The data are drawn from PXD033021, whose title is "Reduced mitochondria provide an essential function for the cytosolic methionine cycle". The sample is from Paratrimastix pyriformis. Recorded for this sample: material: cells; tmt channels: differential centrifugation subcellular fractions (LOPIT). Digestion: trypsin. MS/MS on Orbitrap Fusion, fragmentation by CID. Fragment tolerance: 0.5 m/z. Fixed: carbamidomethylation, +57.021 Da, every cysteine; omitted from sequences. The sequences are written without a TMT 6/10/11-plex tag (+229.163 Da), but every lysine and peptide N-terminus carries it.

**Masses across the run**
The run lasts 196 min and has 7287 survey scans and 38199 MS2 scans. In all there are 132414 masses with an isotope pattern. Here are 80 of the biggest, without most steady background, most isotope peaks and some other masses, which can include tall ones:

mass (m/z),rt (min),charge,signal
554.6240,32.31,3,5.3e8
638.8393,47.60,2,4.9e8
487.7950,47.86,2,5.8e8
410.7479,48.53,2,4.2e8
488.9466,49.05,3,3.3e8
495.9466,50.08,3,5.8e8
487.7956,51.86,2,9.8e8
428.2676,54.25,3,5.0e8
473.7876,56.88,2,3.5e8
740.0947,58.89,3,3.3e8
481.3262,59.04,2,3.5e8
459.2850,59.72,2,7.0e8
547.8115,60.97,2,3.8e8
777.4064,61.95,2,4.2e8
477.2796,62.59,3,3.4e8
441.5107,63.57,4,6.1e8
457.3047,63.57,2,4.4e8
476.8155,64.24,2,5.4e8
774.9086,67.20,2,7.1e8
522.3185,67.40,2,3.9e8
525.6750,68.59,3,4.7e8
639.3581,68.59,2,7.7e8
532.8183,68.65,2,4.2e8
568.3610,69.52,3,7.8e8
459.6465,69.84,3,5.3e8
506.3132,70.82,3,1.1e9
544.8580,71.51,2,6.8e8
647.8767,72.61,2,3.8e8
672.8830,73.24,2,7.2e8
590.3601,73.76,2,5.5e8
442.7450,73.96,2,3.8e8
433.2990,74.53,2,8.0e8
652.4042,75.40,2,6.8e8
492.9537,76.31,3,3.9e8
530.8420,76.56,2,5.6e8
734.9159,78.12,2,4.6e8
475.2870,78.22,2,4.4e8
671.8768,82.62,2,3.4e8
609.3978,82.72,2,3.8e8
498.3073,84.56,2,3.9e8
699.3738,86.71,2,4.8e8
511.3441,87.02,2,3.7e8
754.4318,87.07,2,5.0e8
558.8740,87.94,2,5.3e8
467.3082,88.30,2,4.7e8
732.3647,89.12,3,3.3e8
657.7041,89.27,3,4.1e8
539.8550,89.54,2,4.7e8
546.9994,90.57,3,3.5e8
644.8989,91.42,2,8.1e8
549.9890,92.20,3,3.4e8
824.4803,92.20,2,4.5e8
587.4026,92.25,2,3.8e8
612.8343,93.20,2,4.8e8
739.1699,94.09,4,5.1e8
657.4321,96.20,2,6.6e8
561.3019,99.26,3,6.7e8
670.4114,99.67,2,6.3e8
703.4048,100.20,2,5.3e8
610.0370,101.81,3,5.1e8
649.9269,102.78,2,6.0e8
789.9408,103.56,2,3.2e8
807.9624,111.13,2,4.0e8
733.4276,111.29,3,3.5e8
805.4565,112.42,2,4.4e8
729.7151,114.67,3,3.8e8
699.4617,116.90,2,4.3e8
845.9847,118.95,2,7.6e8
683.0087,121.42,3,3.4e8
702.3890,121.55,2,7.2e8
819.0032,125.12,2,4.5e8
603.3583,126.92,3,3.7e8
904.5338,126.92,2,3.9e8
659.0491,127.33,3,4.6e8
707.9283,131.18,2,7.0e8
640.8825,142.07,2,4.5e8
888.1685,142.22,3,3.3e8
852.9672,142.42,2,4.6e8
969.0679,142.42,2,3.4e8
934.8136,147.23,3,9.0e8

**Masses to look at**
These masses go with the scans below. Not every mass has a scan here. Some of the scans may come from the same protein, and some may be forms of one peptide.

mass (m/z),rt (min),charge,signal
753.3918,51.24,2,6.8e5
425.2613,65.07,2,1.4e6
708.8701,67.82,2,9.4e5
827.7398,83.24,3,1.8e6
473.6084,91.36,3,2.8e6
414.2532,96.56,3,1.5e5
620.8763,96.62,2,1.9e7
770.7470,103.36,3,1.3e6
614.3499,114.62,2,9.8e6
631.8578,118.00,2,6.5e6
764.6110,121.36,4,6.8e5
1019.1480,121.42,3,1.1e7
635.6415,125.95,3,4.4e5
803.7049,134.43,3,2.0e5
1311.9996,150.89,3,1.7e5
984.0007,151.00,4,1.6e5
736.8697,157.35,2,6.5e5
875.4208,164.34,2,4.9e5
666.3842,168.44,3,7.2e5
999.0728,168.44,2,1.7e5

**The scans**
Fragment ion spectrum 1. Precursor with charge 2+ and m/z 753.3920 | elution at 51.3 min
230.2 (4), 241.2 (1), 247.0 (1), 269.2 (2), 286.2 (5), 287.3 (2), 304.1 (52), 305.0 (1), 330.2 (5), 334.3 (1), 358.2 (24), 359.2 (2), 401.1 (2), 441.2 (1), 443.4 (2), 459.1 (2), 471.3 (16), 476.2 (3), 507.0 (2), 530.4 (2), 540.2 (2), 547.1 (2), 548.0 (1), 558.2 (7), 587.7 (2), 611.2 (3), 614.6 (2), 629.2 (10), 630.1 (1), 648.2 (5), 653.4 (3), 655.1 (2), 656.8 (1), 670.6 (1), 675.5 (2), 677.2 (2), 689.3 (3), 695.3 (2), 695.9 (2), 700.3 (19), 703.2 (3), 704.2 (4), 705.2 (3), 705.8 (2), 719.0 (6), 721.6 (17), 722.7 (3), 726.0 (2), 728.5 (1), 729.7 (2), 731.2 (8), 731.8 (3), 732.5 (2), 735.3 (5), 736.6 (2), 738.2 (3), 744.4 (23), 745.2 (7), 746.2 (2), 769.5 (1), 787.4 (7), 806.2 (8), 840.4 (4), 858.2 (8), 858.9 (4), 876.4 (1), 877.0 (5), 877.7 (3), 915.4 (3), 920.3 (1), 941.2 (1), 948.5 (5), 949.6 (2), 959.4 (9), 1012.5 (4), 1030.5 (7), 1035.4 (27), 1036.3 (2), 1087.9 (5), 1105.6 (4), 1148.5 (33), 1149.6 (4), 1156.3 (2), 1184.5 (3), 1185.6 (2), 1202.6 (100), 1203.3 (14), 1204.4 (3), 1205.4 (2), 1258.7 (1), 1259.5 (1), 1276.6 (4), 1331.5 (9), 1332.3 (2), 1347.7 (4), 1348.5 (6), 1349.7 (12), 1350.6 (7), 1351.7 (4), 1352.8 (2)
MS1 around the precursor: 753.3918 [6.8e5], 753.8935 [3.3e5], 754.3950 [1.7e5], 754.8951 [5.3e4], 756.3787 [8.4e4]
Marked peaks:
304.1 y2 +ER
476.2 y4 +GD
547.1 y5 +A
648.2 y6 +T
806.2 y8 +SA
948.5 y10 +AA
1035.4 y11 +S
1148.5 y12 +L
358.2 b1 +Q
471.3 b2 +L
558.2 b3 +S
629.2 b4 +A
700.3 b5 +A
787.4 b6 +S
959.4 b8 +AT
1030.5 b9 +A
1202.6 b11 +GD
1331.5 b12 +E
286.2 y2-H2O
459.1 y4-NH3
540.2 b3-H2O
611.2 b4-H2O
840.4 b7-H2O
1012.5 b9-H2O
1184.5 b11-H2O
330.2 a1
530.4 a3
744.4 parent-H2O^2
359.2 b1 iso1
630.1 b4 iso1
949.6 y10 iso1
1036.3 y11 iso1
1149.6 y12 iso1
Peptide: QLSAASATAGDER [secure, 99%]
Source protein: Programmed cell death protein 2 C-terminal domain-containing protein (PAPYR_12490, A0ABQ8U1T6)

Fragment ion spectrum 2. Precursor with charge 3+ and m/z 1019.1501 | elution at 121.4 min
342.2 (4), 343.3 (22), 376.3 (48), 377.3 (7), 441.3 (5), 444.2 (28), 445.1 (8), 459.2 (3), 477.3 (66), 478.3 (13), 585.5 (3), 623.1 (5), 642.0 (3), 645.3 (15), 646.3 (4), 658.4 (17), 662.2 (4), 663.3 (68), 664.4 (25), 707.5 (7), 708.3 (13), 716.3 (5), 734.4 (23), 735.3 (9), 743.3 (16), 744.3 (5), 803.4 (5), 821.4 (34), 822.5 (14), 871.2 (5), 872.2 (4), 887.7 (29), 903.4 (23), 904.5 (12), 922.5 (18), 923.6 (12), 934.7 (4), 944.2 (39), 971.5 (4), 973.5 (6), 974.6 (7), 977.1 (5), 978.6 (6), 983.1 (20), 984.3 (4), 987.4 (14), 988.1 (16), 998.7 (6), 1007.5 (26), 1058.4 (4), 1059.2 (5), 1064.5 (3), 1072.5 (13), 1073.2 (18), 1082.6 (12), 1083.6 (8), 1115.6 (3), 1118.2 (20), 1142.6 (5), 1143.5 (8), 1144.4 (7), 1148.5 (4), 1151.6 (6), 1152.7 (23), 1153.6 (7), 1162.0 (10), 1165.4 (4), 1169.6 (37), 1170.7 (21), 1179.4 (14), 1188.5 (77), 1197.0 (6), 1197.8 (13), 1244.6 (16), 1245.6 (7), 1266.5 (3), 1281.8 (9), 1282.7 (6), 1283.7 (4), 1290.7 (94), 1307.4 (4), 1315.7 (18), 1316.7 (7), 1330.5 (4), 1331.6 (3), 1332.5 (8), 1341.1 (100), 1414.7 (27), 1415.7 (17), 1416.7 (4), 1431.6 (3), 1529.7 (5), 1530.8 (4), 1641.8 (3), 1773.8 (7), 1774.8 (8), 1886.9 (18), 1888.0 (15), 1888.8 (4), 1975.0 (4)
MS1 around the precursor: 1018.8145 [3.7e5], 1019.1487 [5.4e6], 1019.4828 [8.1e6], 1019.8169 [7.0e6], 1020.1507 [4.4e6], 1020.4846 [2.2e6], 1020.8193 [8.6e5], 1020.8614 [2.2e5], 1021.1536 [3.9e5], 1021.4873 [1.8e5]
Marked peaks:
376.3 y1 +K
477.3 y2 +T
663.3 y3 +W
734.4 y4 +A
922.5 y6 +TS
1082.6 y7 +C
1169.6 y8 +S
585.5 y8^2
642.0 y9^2 +I
1641.8 y12 +DDE
871.2 y13^2 +V
343.3 b1 +I
444.2 b2 +T
743.3 b5 +PSD
903.4 b6 +C
1115.6 b8 +PD
1244.6 b9 +E
1315.7 b10 +A
658.4 b10^2
1414.7 b11 +V
708.3 b11^2
1529.7 b12 +D
1773.8 b14 +DE
887.7 b14^2
1886.9 b15 +I
944.2 b15^2
987.4 b16^2 +S
1118.2 b18^2 +CT
1162.0 b19^2 +S
1197.0 b20^2 +A
645.3 y3-H2O
716.3 y4-H2O
803.4 y5-H2O
1064.5 y7-H2O
1151.6 y8-H2O
978.6 b16-H2O^2
1188.5 b20-H2O^2
821.4 y5 or y12^2
1152.7 b19-H2O^2 or y8-NH3
377.3 y1 iso1
445.1 b2 iso1
478.3 y2 iso1
646.3 y3-H2O iso1
664.4 y3 iso1
735.3 y4 iso1
744.3 b5 iso1
904.5 b6 iso1
923.6 y6 iso1
1083.6 y7 iso1
1170.7 y8 iso1
1245.6 b9 iso1
1316.7 b10 iso1
1415.7 b11 iso1
1530.8 b12 iso1
1774.8 b14 iso1
1888.0 b15 iso1
Peptide: ITPSDCPDEAVDDEISCTSAWTK [secure, 99%]
Source protein: F/Y-rich N-terminus family protein (PAPYR_6236, A0ABQ8UIT3)

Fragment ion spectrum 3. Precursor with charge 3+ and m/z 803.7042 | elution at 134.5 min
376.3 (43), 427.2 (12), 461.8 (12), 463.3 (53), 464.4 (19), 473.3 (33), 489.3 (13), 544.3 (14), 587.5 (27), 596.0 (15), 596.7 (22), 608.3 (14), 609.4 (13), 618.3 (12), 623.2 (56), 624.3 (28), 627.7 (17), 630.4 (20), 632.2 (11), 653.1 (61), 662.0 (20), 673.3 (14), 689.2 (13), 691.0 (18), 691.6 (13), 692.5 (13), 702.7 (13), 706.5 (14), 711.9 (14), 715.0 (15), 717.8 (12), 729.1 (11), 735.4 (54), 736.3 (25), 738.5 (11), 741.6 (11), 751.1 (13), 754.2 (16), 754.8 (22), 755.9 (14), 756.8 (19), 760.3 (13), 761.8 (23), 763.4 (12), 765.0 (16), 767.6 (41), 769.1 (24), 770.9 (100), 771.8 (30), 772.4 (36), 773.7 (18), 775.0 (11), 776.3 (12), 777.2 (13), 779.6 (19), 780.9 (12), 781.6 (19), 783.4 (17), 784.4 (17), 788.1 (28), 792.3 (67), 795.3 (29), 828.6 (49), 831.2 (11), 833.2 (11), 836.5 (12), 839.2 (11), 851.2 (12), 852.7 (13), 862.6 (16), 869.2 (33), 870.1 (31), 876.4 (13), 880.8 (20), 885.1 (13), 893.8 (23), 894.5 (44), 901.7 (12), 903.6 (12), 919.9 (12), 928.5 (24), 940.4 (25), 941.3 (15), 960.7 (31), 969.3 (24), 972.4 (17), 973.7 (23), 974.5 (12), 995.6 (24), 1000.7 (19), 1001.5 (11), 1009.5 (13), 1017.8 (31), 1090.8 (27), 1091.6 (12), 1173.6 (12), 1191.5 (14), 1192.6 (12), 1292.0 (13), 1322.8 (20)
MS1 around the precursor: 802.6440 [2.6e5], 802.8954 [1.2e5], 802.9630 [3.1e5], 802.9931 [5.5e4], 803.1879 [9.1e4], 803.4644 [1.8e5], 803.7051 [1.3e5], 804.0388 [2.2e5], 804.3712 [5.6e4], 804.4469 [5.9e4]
Marked peaks:
376.3 y1 +K
463.3 y2 +S
623.2 y3 +C
869.2 y5 +DM
940.4 y6 +A
783.4 b4
1191.5 b8
662.0 b9^2 +M
735.4 b10^2 +F
828.6 b12^2 +AD
1017.8 b15^2 +MCS
618.3 b3-H2O
653.1 b9-H2O^2
608.3 a3
464.4 y2 iso1
624.3 y3 iso1
941.3 y6 iso1
1192.6 b8 iso1
Peptide: QYDFSGYTMFADMCSK [secure, 99%]
Source protein: Beta-amylase (PAPYR_7290, A0ABQ8UFY0)

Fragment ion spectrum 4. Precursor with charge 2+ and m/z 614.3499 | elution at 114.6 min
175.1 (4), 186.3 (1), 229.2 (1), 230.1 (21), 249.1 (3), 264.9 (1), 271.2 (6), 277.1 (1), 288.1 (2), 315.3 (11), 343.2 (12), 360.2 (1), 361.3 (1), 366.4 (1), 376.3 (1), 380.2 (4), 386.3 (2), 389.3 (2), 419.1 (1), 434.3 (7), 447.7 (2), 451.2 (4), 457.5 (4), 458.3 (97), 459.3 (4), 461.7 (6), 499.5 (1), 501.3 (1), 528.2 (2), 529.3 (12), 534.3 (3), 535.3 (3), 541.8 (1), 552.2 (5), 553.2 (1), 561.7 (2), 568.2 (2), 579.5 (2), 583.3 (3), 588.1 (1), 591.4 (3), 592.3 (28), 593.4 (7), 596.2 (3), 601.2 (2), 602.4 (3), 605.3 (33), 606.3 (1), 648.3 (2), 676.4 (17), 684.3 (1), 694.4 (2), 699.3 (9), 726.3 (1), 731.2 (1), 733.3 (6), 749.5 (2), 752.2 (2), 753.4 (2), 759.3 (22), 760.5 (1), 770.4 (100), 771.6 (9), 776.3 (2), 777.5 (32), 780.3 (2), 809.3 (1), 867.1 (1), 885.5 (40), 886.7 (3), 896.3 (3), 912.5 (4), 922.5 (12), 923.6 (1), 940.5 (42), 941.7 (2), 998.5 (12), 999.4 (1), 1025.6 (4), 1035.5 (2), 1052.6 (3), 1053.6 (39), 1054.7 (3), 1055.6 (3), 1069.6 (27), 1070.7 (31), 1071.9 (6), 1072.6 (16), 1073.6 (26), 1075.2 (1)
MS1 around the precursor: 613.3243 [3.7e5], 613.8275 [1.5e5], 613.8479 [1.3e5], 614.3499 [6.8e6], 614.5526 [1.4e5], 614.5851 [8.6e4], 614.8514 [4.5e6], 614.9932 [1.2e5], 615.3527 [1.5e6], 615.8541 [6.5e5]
Marked peaks:
175.1 y1 +R
451.2 y3 +YL
552.2 y4 +T
699.3 y5 +F
770.4 y6 +A
885.5 y7 +D
343.2 b1 +I
458.3 b2 +D
529.3 b3 +A
676.4 b4 +F
777.5 b5 +T
940.5 b6 +Y
1053.6 b7 +L
271.2 y2-NH3
534.3 y4-H2O
535.3 y4-NH3
753.4 y6-NH3
759.3 b5-H2O
922.5 b6-H2O
315.3 a1
749.5 a5
912.5 a6
1025.6 a7
605.3 parent-H2O^2
459.3 b2 iso1
553.2 y4 iso1
760.5 b5-H2O iso1
886.7 y7 iso1
923.6 b6-H2O iso1
941.7 b6 iso1
1054.7 b7 iso1
Peptide: IDAFTYLR [secure, 99%]
Source protein: Beta-amylase (PAPYR_7290, A0ABQ8UFY0)

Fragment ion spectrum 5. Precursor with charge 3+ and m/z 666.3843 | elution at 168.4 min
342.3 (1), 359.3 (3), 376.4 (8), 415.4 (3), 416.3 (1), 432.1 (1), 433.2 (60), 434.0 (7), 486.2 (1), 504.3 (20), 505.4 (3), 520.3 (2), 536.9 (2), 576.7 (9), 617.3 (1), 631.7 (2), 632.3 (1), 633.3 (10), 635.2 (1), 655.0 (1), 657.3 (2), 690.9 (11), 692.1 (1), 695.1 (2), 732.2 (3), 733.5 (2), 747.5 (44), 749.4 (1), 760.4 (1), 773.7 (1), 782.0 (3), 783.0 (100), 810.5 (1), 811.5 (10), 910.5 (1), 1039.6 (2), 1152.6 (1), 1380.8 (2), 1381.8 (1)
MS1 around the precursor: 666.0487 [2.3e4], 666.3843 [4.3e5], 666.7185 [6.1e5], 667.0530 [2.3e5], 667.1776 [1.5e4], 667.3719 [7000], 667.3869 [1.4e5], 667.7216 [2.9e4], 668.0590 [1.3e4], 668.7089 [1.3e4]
Marked peaks:
376.4 y1 +K
433.2 y2 +G
504.3 y3 +A
732.2 y5 +DI
1039.6 b6
520.3 b6^2
576.7 b7^2 +I
633.3 b8^2 +L
690.9 b9^2 +D
747.5 b10^2 +I
783.0 b11^2 +A
811.5 b12^2 +G
359.3 y1-NH3
415.4 y2-H2O
434.0 y2 iso1
505.4 y3 iso1
Peptide: IEYFQEILDIAGK [secure, 99%]
Source protein: F/Y-rich N-terminus family protein (PAPYR_6236, A0ABQ8UIT3)

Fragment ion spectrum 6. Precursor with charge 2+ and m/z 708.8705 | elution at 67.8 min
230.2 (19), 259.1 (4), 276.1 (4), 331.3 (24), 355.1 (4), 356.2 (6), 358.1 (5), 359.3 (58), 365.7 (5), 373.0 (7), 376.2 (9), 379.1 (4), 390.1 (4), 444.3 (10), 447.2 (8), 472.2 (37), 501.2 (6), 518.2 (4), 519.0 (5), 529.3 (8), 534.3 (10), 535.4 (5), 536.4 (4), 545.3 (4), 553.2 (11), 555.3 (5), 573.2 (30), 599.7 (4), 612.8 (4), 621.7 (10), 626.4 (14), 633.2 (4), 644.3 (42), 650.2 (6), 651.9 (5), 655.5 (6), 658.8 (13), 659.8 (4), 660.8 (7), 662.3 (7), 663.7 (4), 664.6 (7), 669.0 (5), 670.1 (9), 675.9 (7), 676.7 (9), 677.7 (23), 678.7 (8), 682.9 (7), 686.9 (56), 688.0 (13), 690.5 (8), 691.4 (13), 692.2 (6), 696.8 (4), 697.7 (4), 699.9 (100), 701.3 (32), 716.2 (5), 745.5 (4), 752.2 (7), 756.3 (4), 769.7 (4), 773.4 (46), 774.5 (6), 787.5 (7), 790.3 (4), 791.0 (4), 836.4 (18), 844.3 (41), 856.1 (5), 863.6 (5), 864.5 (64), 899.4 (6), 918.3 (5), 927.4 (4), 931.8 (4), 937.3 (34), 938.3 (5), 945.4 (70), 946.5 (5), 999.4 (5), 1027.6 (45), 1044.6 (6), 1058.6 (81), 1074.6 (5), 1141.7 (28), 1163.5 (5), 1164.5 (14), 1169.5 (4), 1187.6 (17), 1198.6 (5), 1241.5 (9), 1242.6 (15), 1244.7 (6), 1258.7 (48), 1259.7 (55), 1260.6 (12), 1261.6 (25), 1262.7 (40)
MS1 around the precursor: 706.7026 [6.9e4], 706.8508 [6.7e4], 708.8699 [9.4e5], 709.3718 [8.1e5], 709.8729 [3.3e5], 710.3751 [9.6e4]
Marked peaks:
276.1 y2 +TR
390.1 y3 +N
553.2 y4 +Y
716.2 y5 +Y
773.4 y6 +G
844.3 y7 +A
945.4 y8 +T
1058.6 y9 +L
359.3 b1 +E
472.2 b2 +L
573.2 b3 +T
644.3 b4 +A
701.3 b5 +G
864.5 b6 +Y
1027.6 b7 +Y
1141.7 b8 +N
1242.6 b9 +T
259.1 y2-NH3
756.3 y6-NH3
927.4 y8-H2O
555.3 b3-H2O
626.4 b4-H2O
331.3 a1
444.3 a2
545.3 a3
836.4 a6
699.9 parent-H2O^2
774.5 y6 iso1
946.5 y8 iso1
Peptide: ELTAGYYNTR [secure, 99%]
Source protein: Beta-amylase (PAPYR_7290, A0ABQ8UFY0)

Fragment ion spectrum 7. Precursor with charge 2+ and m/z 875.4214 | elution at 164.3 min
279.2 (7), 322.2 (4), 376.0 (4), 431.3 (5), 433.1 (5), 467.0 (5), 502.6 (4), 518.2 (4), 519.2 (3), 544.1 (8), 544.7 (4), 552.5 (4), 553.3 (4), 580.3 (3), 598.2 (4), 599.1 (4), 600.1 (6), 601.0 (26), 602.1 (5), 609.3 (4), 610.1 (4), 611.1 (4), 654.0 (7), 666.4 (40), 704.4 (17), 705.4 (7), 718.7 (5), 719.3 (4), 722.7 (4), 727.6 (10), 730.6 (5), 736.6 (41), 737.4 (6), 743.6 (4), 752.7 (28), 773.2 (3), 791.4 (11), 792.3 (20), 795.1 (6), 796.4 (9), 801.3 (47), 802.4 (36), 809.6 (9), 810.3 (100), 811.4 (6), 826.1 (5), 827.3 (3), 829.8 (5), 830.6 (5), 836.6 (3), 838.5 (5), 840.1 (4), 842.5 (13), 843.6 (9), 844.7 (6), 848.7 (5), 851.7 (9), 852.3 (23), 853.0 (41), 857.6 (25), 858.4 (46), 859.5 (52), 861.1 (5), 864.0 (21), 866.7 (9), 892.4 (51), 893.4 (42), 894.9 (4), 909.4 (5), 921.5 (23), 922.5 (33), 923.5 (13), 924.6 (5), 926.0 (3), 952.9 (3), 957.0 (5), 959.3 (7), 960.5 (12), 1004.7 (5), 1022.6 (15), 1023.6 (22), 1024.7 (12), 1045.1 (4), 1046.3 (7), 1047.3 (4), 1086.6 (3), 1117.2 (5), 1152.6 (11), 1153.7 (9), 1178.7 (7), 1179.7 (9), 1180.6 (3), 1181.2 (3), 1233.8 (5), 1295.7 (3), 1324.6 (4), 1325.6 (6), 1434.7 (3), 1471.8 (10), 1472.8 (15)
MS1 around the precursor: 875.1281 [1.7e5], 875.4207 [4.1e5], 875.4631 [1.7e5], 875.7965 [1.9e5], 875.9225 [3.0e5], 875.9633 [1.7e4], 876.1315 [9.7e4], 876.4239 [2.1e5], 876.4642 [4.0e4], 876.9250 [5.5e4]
Marked peaks:
279.2 y2 +FL
598.2 y5 +GDF
858.4 y7 +PY
959.3 y8 +T
431.3 b3 +SGG
518.2 b4 +S
704.4 b5 +W
791.4 b6 +S
892.4 b7 +T
1152.6 b9 +PY
1324.6 b11 +GD
1471.8 b12 +F
580.3 y5-H2O
773.2 b6-H2O
866.7 parent-H2O^2
705.4 b5 iso1
1153.7 b9 iso1
Peptide: SGGSWSTPYGDFFL [favoured, 80%]; anything else [outside chance, 20%]
Source protein: Beta-amylase (PAPYR_7290, A0ABQ8UFY0), if the peptide is right

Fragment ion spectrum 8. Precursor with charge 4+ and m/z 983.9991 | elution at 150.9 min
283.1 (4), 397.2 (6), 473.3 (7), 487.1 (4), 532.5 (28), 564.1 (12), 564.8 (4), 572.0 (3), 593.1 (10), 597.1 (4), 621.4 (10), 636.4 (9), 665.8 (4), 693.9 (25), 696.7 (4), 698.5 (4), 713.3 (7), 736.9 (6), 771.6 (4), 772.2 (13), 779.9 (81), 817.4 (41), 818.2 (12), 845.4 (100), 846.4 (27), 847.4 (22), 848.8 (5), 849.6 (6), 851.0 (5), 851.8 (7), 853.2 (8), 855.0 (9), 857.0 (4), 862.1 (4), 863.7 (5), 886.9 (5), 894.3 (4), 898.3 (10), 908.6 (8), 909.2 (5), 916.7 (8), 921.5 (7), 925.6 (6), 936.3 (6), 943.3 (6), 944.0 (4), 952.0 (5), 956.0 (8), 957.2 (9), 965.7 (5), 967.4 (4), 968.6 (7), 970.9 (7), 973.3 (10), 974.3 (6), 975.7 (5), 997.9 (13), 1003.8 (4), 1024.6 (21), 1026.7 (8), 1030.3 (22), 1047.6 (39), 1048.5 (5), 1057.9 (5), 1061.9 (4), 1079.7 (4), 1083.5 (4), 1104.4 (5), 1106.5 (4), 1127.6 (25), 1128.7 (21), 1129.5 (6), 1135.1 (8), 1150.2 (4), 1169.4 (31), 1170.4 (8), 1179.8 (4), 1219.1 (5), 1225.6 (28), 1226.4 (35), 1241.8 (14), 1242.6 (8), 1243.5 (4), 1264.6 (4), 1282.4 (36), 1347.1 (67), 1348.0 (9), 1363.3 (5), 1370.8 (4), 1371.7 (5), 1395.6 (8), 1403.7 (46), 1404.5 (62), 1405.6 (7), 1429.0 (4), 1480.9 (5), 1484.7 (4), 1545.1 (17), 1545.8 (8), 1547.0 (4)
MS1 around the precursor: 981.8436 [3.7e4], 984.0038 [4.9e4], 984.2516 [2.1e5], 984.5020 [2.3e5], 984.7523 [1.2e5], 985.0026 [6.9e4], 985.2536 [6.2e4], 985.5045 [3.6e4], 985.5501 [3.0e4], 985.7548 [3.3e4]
Marked peaks:
532.5 y4
845.4 y7 +PSE
973.3 y8 +Q
1030.3 y9 +G
1127.6 y10 +P
1241.8 y11 +N
621.4 y11^2
1370.8 y12 +E
593.1 b6^2
636.4 b7^2 +S
693.9 b8^2 +N[+0.9840]
772.2 b10^2 +GV
916.7 b12^2 +CE
997.9 b13^2 +Y
1047.6 b14^2 +V
1169.4 b16^2 +NE
1225.6 b17^2 +I
1282.4 b18^2 +L
1347.1 b19^2 +E
1403.7 b20^2 +N
1480.9 b22^2 +PG
1545.1 b23^2 +Q
846.4 y7 iso1
974.3 y8 iso1
1128.7 y10 iso1
1242.6 y11 iso1
Peptide: KFYSTVSN[+0.9840]GVCEYVNEILENPGQPSEPLFR [probable, 95%]
Source protein: F/Y-rich N-terminus family protein (PAPYR_6236, A0ABQ8UIT3)

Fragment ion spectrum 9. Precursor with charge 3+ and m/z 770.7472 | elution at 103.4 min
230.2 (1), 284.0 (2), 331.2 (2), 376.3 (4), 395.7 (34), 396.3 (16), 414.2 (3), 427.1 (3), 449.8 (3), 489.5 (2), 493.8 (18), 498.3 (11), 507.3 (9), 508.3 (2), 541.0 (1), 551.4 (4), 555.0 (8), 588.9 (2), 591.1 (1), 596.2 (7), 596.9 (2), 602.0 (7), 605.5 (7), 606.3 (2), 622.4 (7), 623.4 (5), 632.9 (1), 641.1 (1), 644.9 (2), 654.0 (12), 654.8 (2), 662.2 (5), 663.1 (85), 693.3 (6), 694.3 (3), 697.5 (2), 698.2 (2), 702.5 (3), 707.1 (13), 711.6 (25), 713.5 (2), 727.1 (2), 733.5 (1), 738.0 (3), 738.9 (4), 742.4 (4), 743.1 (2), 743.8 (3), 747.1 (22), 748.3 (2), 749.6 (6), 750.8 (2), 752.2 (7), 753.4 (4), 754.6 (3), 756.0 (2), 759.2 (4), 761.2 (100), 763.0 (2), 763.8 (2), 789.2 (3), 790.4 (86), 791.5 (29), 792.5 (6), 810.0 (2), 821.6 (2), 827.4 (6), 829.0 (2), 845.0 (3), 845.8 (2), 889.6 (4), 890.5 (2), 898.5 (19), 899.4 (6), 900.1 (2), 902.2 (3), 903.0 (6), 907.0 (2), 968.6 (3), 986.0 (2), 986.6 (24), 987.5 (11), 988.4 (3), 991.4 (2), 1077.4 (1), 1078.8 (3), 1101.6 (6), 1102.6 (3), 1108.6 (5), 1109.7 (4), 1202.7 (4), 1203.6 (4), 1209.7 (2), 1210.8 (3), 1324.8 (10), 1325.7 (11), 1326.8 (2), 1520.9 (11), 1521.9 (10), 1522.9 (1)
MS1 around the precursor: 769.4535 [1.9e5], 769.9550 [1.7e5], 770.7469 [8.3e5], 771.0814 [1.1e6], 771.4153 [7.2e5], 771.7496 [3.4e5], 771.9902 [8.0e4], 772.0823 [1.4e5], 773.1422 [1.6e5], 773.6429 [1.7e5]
Marked peaks:
376.3 y1 +K
507.3 y2 +M
622.4 y3 +D
790.4 y5 +PA
395.7 y5^2
889.6 y6 +V
986.6 y7 +P
493.8 y7^2
1101.6 y8 +D
551.4 y8^2
1202.7 y9 +T
602.0 y9^2
707.1 y11^2 +PL
742.4 y12^2 +A
498.3 b2 +HM
827.4 b5 +LTD
414.2 b5^2
898.5 b6 +A
449.8 b6^2
1108.6 b8 +PL
555.0 b8^2
1209.7 b9 +T
605.5 b9^2
1324.8 b10 +D
663.1 b10^2
711.6 b11^2 +P
1520.9 b12 +V
761.2 b12^2
845.0 b14^2 +PA
968.6 y7-H2O
654.0 b10-H2O^2
508.3 y2 iso1
791.5 y5 iso1
890.5 y6 iso1
899.4 b6 iso1
987.5 y7 iso1
1102.6 y8 iso1
1109.7 b8 iso1
1521.9 b12 iso1
Peptide: HMLTDAPLTDPVPADMK [secure, 99%]
Source protein: F/Y-rich N-terminus family protein (PAPYR_6236, A0ABQ8UIT3)

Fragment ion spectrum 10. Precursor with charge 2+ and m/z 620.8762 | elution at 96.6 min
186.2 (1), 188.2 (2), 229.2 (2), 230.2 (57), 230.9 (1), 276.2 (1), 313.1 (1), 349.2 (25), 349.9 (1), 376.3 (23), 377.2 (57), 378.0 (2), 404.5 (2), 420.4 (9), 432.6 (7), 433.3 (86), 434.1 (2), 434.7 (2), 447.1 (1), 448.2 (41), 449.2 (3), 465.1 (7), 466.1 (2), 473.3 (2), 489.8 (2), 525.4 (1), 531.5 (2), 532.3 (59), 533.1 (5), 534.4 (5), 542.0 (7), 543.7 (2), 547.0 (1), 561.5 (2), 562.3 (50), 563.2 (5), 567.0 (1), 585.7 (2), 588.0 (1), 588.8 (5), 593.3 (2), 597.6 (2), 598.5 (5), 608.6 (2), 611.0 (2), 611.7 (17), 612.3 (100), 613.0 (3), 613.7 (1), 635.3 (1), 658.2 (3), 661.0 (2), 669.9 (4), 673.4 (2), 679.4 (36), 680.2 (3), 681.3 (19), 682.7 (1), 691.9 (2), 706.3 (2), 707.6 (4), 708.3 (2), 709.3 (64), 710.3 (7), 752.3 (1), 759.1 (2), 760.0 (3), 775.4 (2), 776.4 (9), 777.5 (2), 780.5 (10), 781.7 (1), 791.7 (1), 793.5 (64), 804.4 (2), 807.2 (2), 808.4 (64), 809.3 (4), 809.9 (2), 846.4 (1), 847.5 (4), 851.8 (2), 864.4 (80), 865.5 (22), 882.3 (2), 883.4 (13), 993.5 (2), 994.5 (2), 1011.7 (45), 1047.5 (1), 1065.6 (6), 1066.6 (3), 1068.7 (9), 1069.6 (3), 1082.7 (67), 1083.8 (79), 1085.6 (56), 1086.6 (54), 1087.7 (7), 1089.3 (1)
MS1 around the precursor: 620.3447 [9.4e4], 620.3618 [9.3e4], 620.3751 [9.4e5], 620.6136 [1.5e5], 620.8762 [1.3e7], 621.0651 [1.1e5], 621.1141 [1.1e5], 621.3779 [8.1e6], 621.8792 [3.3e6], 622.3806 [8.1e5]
Marked peaks:
376.3 y1 +K
433.3 y2 +G
532.3 y3 +V
679.4 y4 +F
793.5 y5 +N
864.4 y6 +A
377.2 b1 +F
448.2 b2 +A
562.3 b3 +N
709.3 b4 +F
808.4 b5 +V
776.4 y5-NH3
349.2 a1
420.4 a2
534.4 a3
681.3 a4
780.5 a5
612.3 parent-H2O^2
378.0 b1 iso1
449.2 b2 iso1
563.2 b3 iso1
680.2 y4 iso1
710.3 b4 iso1
777.5 y5-NH3 iso1
809.3 b5 iso1
Peptide: FANFVGK [secure, 99%]
Source protein: Beta-amylase (PAPYR_7290, A0ABQ8UFY0)

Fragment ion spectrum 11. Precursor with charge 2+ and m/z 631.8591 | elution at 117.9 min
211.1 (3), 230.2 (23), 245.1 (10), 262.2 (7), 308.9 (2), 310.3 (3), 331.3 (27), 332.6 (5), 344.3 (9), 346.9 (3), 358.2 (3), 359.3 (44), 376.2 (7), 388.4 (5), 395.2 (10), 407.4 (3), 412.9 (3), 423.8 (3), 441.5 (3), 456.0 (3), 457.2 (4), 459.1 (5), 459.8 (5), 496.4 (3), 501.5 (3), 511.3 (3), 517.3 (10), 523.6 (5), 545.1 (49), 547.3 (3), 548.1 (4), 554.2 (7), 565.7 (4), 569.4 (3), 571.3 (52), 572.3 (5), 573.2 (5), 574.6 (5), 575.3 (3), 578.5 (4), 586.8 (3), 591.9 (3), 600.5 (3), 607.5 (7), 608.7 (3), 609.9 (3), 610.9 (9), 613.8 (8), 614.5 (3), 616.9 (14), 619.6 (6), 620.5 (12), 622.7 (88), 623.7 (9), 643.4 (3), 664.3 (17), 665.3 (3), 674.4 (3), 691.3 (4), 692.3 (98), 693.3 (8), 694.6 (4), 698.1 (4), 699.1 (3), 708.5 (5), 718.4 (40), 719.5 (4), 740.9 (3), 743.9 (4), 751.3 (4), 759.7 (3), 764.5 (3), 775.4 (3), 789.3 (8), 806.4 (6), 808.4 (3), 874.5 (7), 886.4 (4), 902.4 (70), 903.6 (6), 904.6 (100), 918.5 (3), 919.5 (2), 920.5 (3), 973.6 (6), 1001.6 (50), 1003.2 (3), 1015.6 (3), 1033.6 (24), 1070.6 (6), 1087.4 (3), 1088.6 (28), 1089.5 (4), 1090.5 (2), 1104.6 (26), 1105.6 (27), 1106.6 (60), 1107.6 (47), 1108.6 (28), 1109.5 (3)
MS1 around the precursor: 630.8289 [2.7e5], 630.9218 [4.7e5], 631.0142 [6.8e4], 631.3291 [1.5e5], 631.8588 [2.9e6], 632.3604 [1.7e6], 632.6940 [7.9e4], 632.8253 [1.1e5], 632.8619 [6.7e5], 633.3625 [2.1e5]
Marked peaks:
262.2 y2 +SR
571.3 y5 +PLV
718.4 y6 +F
904.6 y7 +W
359.3 b1 +E
545.1 b2 +W
692.3 b3 +F
789.3 b4 +P
902.4 b5 +L
1001.6 b6 +V
1088.6 b7 +S
245.1 y2-NH3
886.4 y7-H2O
674.4 b3-H2O
1070.6 b7-H2O
331.3 a1
517.3 a2
664.3 a3
874.5 a5
622.7 parent-H2O^2
572.3 y5 iso1
693.3 b3 iso1
719.5 y6 iso1
903.6 b5 iso1
1089.5 b7 iso1
Peptide: EWFPLVSR [secure, 99%]
Source protein: C2 domain-containing protein (PAPYR_3272, A0ABQ8UP78)

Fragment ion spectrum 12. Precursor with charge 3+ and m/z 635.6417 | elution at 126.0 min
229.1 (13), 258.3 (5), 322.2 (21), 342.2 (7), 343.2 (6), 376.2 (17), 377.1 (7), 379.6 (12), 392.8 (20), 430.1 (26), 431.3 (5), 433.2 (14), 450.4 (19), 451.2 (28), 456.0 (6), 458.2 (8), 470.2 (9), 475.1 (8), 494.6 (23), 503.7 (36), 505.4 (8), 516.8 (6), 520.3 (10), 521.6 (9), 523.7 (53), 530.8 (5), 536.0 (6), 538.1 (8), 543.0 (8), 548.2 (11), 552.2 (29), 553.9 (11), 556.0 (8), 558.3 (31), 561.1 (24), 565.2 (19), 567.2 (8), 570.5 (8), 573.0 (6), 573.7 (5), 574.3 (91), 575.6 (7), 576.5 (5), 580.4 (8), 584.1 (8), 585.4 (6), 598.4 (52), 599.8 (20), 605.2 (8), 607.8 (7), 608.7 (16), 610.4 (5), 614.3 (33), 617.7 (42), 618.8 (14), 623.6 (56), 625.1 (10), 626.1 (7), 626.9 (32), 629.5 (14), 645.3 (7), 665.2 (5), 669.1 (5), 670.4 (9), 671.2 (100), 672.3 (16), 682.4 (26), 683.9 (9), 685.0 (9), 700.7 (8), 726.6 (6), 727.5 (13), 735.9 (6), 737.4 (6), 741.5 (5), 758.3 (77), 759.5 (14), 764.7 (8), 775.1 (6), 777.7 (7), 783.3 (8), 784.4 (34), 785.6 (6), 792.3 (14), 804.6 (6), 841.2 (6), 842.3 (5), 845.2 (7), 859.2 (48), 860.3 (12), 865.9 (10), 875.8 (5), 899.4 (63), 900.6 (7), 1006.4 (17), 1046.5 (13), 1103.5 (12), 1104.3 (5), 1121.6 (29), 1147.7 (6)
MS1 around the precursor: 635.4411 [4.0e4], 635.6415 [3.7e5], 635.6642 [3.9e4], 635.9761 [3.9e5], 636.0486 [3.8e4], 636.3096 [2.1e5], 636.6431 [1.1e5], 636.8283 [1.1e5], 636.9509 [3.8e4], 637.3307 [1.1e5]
Marked peaks:
322.2 y2 +M[+15.9949]R
451.2 y3 +E
598.4 y4 +F
758.3 y5 +C
379.6 y5^2
859.2 y6 +T
1006.4 y7 +F
503.7 y7^2
561.1 y8^2 +D
617.7 y9^2 +I
558.3 b4
671.2 b5 +I
784.4 b6 +I
899.4 b7 +D
450.4 b7^2
1046.5 b8 +F
523.7 b8^2
1147.7 b9 +T
574.3 b9^2
792.3 b12^2 +CFE
865.9 b13^2 +M[+15.9949]
433.2 y3-H2O
645.3 b10-H2O^2
430.1 b2 or y6^2
672.3 b5 iso1
860.3 y6 iso1
900.6 b7 iso1
Peptide: EAGAIIDFTCFEM[+15.9949]R [secure, 99%]
Source protein: Beta-amylase (PAPYR_7290, A0ABQ8UFY0)

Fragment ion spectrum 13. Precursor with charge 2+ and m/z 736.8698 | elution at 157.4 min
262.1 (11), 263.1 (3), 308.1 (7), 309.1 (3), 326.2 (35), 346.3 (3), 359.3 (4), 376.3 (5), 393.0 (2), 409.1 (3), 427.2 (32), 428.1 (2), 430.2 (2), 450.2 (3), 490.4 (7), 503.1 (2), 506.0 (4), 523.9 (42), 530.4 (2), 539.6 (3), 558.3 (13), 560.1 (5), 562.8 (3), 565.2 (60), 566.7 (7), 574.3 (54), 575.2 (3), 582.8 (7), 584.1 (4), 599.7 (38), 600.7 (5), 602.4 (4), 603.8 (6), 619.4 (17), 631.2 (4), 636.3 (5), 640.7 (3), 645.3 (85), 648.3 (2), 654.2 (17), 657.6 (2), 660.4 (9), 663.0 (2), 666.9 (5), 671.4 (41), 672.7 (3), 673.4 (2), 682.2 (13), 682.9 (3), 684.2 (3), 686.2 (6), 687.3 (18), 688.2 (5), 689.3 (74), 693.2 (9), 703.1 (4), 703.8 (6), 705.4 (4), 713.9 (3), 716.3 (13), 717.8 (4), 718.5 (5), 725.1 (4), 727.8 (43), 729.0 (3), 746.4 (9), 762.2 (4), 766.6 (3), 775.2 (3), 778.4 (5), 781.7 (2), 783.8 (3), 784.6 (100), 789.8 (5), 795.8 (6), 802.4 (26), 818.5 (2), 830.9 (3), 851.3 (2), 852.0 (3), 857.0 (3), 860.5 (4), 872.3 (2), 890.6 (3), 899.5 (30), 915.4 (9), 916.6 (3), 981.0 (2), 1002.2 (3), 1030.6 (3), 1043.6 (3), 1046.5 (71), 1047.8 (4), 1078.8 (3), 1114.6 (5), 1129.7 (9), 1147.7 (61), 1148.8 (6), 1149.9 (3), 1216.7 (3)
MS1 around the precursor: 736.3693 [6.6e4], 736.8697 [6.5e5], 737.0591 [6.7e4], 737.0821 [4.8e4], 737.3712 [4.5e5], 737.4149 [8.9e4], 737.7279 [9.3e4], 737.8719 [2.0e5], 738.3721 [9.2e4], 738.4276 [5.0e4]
Relative to scan 12, the neutral mass is about 432.18 Da lighter. Recurring here: that scan's b4, b5, b7, b8 and b9. Shifted by that mass: that scan's y5 to 326.2 (y2 here), y6 to 427.2 (y3 here), y7 to 574.3 (y4 here).
Marked peaks:
326.2 y2 +CF
427.2 y3 +T
574.3 y4 +F
689.3 y5 +D
802.4 y6 +I
915.4 y7 +I
1043.6 y9 +GA
1114.6 y10 +A
359.3 b1 +E
430.2 b2 +A
558.3 b4 +GA
671.4 b5 +I
899.5 b7 +ID
1046.5 b8 +F
1147.7 b9 +T
308.1 y2-H2O
1129.7 b9-H2O
530.4 a4
727.8 parent-H2O^2
428.1 y3 iso1
575.2 y4 iso1
916.6 y7 iso1
1148.8 b9 iso1
Peptide: EAGAIIDFTCF [secure, 99%]
Source protein: Beta-amylase (PAPYR_7290, A0ABQ8UFY0)

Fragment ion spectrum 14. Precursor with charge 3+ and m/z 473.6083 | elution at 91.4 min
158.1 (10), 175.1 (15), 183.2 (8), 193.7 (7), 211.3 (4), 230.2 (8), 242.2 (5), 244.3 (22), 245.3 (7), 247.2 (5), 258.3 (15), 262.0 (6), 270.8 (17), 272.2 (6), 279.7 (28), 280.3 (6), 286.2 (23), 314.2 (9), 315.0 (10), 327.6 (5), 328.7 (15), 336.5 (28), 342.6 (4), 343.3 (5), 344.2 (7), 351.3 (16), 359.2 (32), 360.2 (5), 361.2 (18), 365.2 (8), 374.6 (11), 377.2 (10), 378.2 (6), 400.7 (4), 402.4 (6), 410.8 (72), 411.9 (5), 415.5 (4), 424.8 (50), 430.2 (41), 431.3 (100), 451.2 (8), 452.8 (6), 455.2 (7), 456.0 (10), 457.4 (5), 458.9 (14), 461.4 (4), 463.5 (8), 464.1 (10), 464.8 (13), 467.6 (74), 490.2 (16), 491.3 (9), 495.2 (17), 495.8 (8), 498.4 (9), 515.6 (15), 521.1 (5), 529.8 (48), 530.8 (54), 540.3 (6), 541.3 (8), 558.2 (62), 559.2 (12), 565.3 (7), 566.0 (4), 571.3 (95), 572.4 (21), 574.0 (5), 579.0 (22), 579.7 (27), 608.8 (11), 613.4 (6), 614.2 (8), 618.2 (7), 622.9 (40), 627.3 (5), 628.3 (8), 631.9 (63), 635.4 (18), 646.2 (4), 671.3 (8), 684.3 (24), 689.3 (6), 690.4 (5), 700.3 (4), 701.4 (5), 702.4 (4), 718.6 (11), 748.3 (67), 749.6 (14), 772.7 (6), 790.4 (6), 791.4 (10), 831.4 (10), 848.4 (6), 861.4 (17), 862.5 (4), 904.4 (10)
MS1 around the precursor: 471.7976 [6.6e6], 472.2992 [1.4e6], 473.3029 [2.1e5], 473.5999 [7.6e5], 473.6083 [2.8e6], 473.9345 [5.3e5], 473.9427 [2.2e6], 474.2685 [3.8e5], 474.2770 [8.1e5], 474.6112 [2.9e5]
Relative to scan 11, this peptide measures about 156.10 Da heavier. The peaks in common include scan 11's y2, y5, y6 and y7. Moved by the same mass: scan 11's b2 to 701.4 (b3 here), b3 to 848.4 (b4 here).
Marked peaks:
175.1 y1 +R
262.0 y2 +S
361.2 y3 +V
571.3 y5 +PL
286.2 y5^2
718.6 y6 +F
904.4 y7 +W
452.8 y7^2
258.3 b2^2 +RE
701.4 b3 +W
848.4 b4 +F
424.8 b4^2
529.8 b6^2 +PL
579.7 b7^2 +V
622.9 b8^2 +S
158.1 y1-NH3
684.3 b3-NH3
467.6 parent-H2O^3
572.4 y5 iso1
Peptide: REWFPLVSR [secure, 99%]
Source protein: C2 domain-containing protein (PAPYR_3272, A0ABQ8UP78)

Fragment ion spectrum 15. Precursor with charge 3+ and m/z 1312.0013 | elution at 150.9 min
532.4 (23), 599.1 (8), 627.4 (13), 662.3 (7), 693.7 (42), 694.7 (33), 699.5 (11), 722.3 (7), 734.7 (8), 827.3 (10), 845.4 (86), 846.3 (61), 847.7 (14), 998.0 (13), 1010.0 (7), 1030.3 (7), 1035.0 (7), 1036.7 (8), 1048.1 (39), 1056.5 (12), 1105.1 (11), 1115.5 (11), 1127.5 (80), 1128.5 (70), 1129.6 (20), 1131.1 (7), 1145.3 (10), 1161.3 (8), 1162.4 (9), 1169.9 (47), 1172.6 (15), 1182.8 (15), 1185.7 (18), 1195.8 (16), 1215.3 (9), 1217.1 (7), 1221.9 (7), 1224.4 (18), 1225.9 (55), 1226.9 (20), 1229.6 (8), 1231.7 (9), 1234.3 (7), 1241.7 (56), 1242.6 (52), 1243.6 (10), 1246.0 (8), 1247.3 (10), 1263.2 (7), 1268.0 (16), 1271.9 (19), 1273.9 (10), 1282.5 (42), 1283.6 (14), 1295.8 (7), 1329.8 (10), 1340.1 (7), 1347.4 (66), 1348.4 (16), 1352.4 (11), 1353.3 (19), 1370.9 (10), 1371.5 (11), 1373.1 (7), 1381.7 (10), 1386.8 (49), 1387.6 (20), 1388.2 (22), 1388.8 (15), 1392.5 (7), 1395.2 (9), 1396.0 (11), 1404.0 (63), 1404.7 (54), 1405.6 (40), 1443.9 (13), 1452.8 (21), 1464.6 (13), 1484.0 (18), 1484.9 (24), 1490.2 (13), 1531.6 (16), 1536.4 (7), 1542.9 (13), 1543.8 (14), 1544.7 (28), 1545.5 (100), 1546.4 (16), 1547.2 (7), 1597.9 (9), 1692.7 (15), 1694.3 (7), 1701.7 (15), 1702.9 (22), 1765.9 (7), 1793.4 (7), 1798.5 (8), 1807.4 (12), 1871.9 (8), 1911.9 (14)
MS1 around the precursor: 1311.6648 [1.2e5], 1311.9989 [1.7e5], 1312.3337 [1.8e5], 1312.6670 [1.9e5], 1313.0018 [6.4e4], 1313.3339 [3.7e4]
Marked peaks:
532.4 y4
845.4 y7 +PSE
1127.5 y10 +PGQ
1241.7 y11 +N
734.7 b2 +KF
1386.8 b8
693.7 b8^2
722.3 b9^2 +G
1542.9 b10 +V
1702.9 b11 +C
998.0 b13^2 +EY
1225.9 b17^2
1282.5 b18^2 +L
1404.0 b20^2 +EN
1544.7 b23^2 +PGQ
1701.7 b26^2 +PSE
1128.5 y10 iso1
1242.6 y11 iso1
1387.6 b8 iso1
1543.8 b10 iso1
Peptide: KFYSTVSN[+0.9840]GVCEYVNEILENPGQPSEPLFR as its M+1 isotope [favoured, 75%]; anything else [outside chance, 25%]
Source protein: F/Y-rich N-terminus family protein (PAPYR_6236, A0ABQ8UIT3), if the peptide is right

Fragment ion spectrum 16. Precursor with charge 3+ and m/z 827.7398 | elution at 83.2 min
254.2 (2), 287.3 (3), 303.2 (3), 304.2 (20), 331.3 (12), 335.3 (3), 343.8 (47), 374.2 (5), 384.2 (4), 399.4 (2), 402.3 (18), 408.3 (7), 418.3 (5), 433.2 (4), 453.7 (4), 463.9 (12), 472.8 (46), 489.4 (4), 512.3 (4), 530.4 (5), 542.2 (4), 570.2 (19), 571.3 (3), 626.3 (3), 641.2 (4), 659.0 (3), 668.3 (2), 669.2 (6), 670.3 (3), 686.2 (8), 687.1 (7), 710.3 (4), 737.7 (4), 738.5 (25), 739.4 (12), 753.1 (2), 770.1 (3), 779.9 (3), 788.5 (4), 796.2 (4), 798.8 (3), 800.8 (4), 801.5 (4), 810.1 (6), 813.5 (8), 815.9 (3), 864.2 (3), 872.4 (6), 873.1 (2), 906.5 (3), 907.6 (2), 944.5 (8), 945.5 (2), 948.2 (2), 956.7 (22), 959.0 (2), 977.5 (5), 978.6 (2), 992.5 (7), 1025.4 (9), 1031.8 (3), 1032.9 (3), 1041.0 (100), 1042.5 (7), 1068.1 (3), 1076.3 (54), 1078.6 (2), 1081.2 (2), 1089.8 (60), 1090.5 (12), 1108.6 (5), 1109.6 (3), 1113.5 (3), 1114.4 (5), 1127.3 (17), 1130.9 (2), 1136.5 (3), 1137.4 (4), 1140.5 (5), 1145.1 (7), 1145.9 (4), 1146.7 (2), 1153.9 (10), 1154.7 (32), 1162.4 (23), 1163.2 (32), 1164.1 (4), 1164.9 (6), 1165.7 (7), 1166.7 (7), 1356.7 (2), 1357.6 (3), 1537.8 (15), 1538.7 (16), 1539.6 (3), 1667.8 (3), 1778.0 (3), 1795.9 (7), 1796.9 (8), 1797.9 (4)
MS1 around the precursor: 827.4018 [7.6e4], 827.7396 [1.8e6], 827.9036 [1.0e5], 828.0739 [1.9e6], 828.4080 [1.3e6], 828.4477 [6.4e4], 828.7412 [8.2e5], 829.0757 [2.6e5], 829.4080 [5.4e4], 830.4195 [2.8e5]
Marked peaks: no assignments
Peptide: none found

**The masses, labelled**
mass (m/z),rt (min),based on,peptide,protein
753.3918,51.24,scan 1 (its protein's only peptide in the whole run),QLSAASATAGDER,Programmed cell death protein 2 C-terminal domain-containing protein (A0ABQ8U1T6) (rests on one peptide)
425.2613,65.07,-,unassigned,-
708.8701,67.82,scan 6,ELTAGYYNTR,Beta-amylase (A0ABQ8UFY0)
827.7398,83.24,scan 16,unassigned,-
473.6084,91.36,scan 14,REWFPLVSR,C2 domain-containing protein (A0ABQ8UP78)
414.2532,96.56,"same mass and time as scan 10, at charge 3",FANFVGK,Beta-amylase (A0ABQ8UFY0)
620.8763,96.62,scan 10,FANFVGK,Beta-amylase (A0ABQ8UFY0)
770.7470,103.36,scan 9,HMLTDAPLTDPVPADMK,F/Y-rich N-terminus family protein (A0ABQ8UIT3)
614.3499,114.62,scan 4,IDAFTYLR,Beta-amylase (A0ABQ8UFY0)
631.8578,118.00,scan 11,EWFPLVSR,C2 domain-containing protein (A0ABQ8UP78)
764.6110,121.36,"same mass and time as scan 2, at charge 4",ITPSDCPDEAVDDEISCTSAWTK,F/Y-rich N-terminus family protein (A0ABQ8UIT3)
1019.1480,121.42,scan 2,ITPSDCPDEAVDDEISCTSAWTK,F/Y-rich N-terminus family protein (A0ABQ8UIT3)
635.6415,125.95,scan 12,EAGAIIDFTCFEM[+15.9949]R,Beta-amylase (A0ABQ8UFY0)
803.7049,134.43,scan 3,QYDFSGYTMFADMCSK,Beta-amylase (A0ABQ8UFY0)
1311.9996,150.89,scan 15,KFYSTVSN[+0.9840]GVCEYVNEILENPGQPSEPLFR as its M+1 isotope (uncertain),"F/Y-rich N-terminus family protein (A0ABQ8UIT3), if the peptide is right"
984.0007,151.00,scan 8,KFYSTVSN[+0.9840]GVCEYVNEILENPGQPSEPLFR,F/Y-rich N-terminus family protein (A0ABQ8UIT3)
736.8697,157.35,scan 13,EAGAIIDFTCF,Beta-amylase (A0ABQ8UFY0)
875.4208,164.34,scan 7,SGGSWSTPYGDFFL (uncertain),"Beta-amylase (A0ABQ8UFY0), if the peptide is right"
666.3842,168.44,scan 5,IEYFQEILDIAGK,F/Y-rich N-terminus family protein (A0ABQ8UIT3)
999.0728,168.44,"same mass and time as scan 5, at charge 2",IEYFQEILDIAGK,F/Y-rich N-terminus family protein (A0ABQ8UIT3)

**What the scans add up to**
- Scans 2, 5, 8 and 9: 4 peptides of F/Y-rich N-terminus family protein (PAPYR_6236, A0ABQ8UIT3). These scans cover residues 54-66, 73-95, 167-183 and 273-302 of its 757 residues. Scan 15 may belong here too.
- Scans 3, 4, 6, 10, 12 and 13: 6 peptides of Beta-amylase (PAPYR_7290, A0ABQ8UFY0). These scans cover residues 71-86, 313-322, 336-349, 406-413 and 428-434 of its 438 residues. Scan 7 may belong here too.
- Scans 11 and 14: 2 peptides of C2 domain-containing protein (PAPYR_3272, A0ABQ8UP78). These scans cover residues 78-86 of its 361 residues.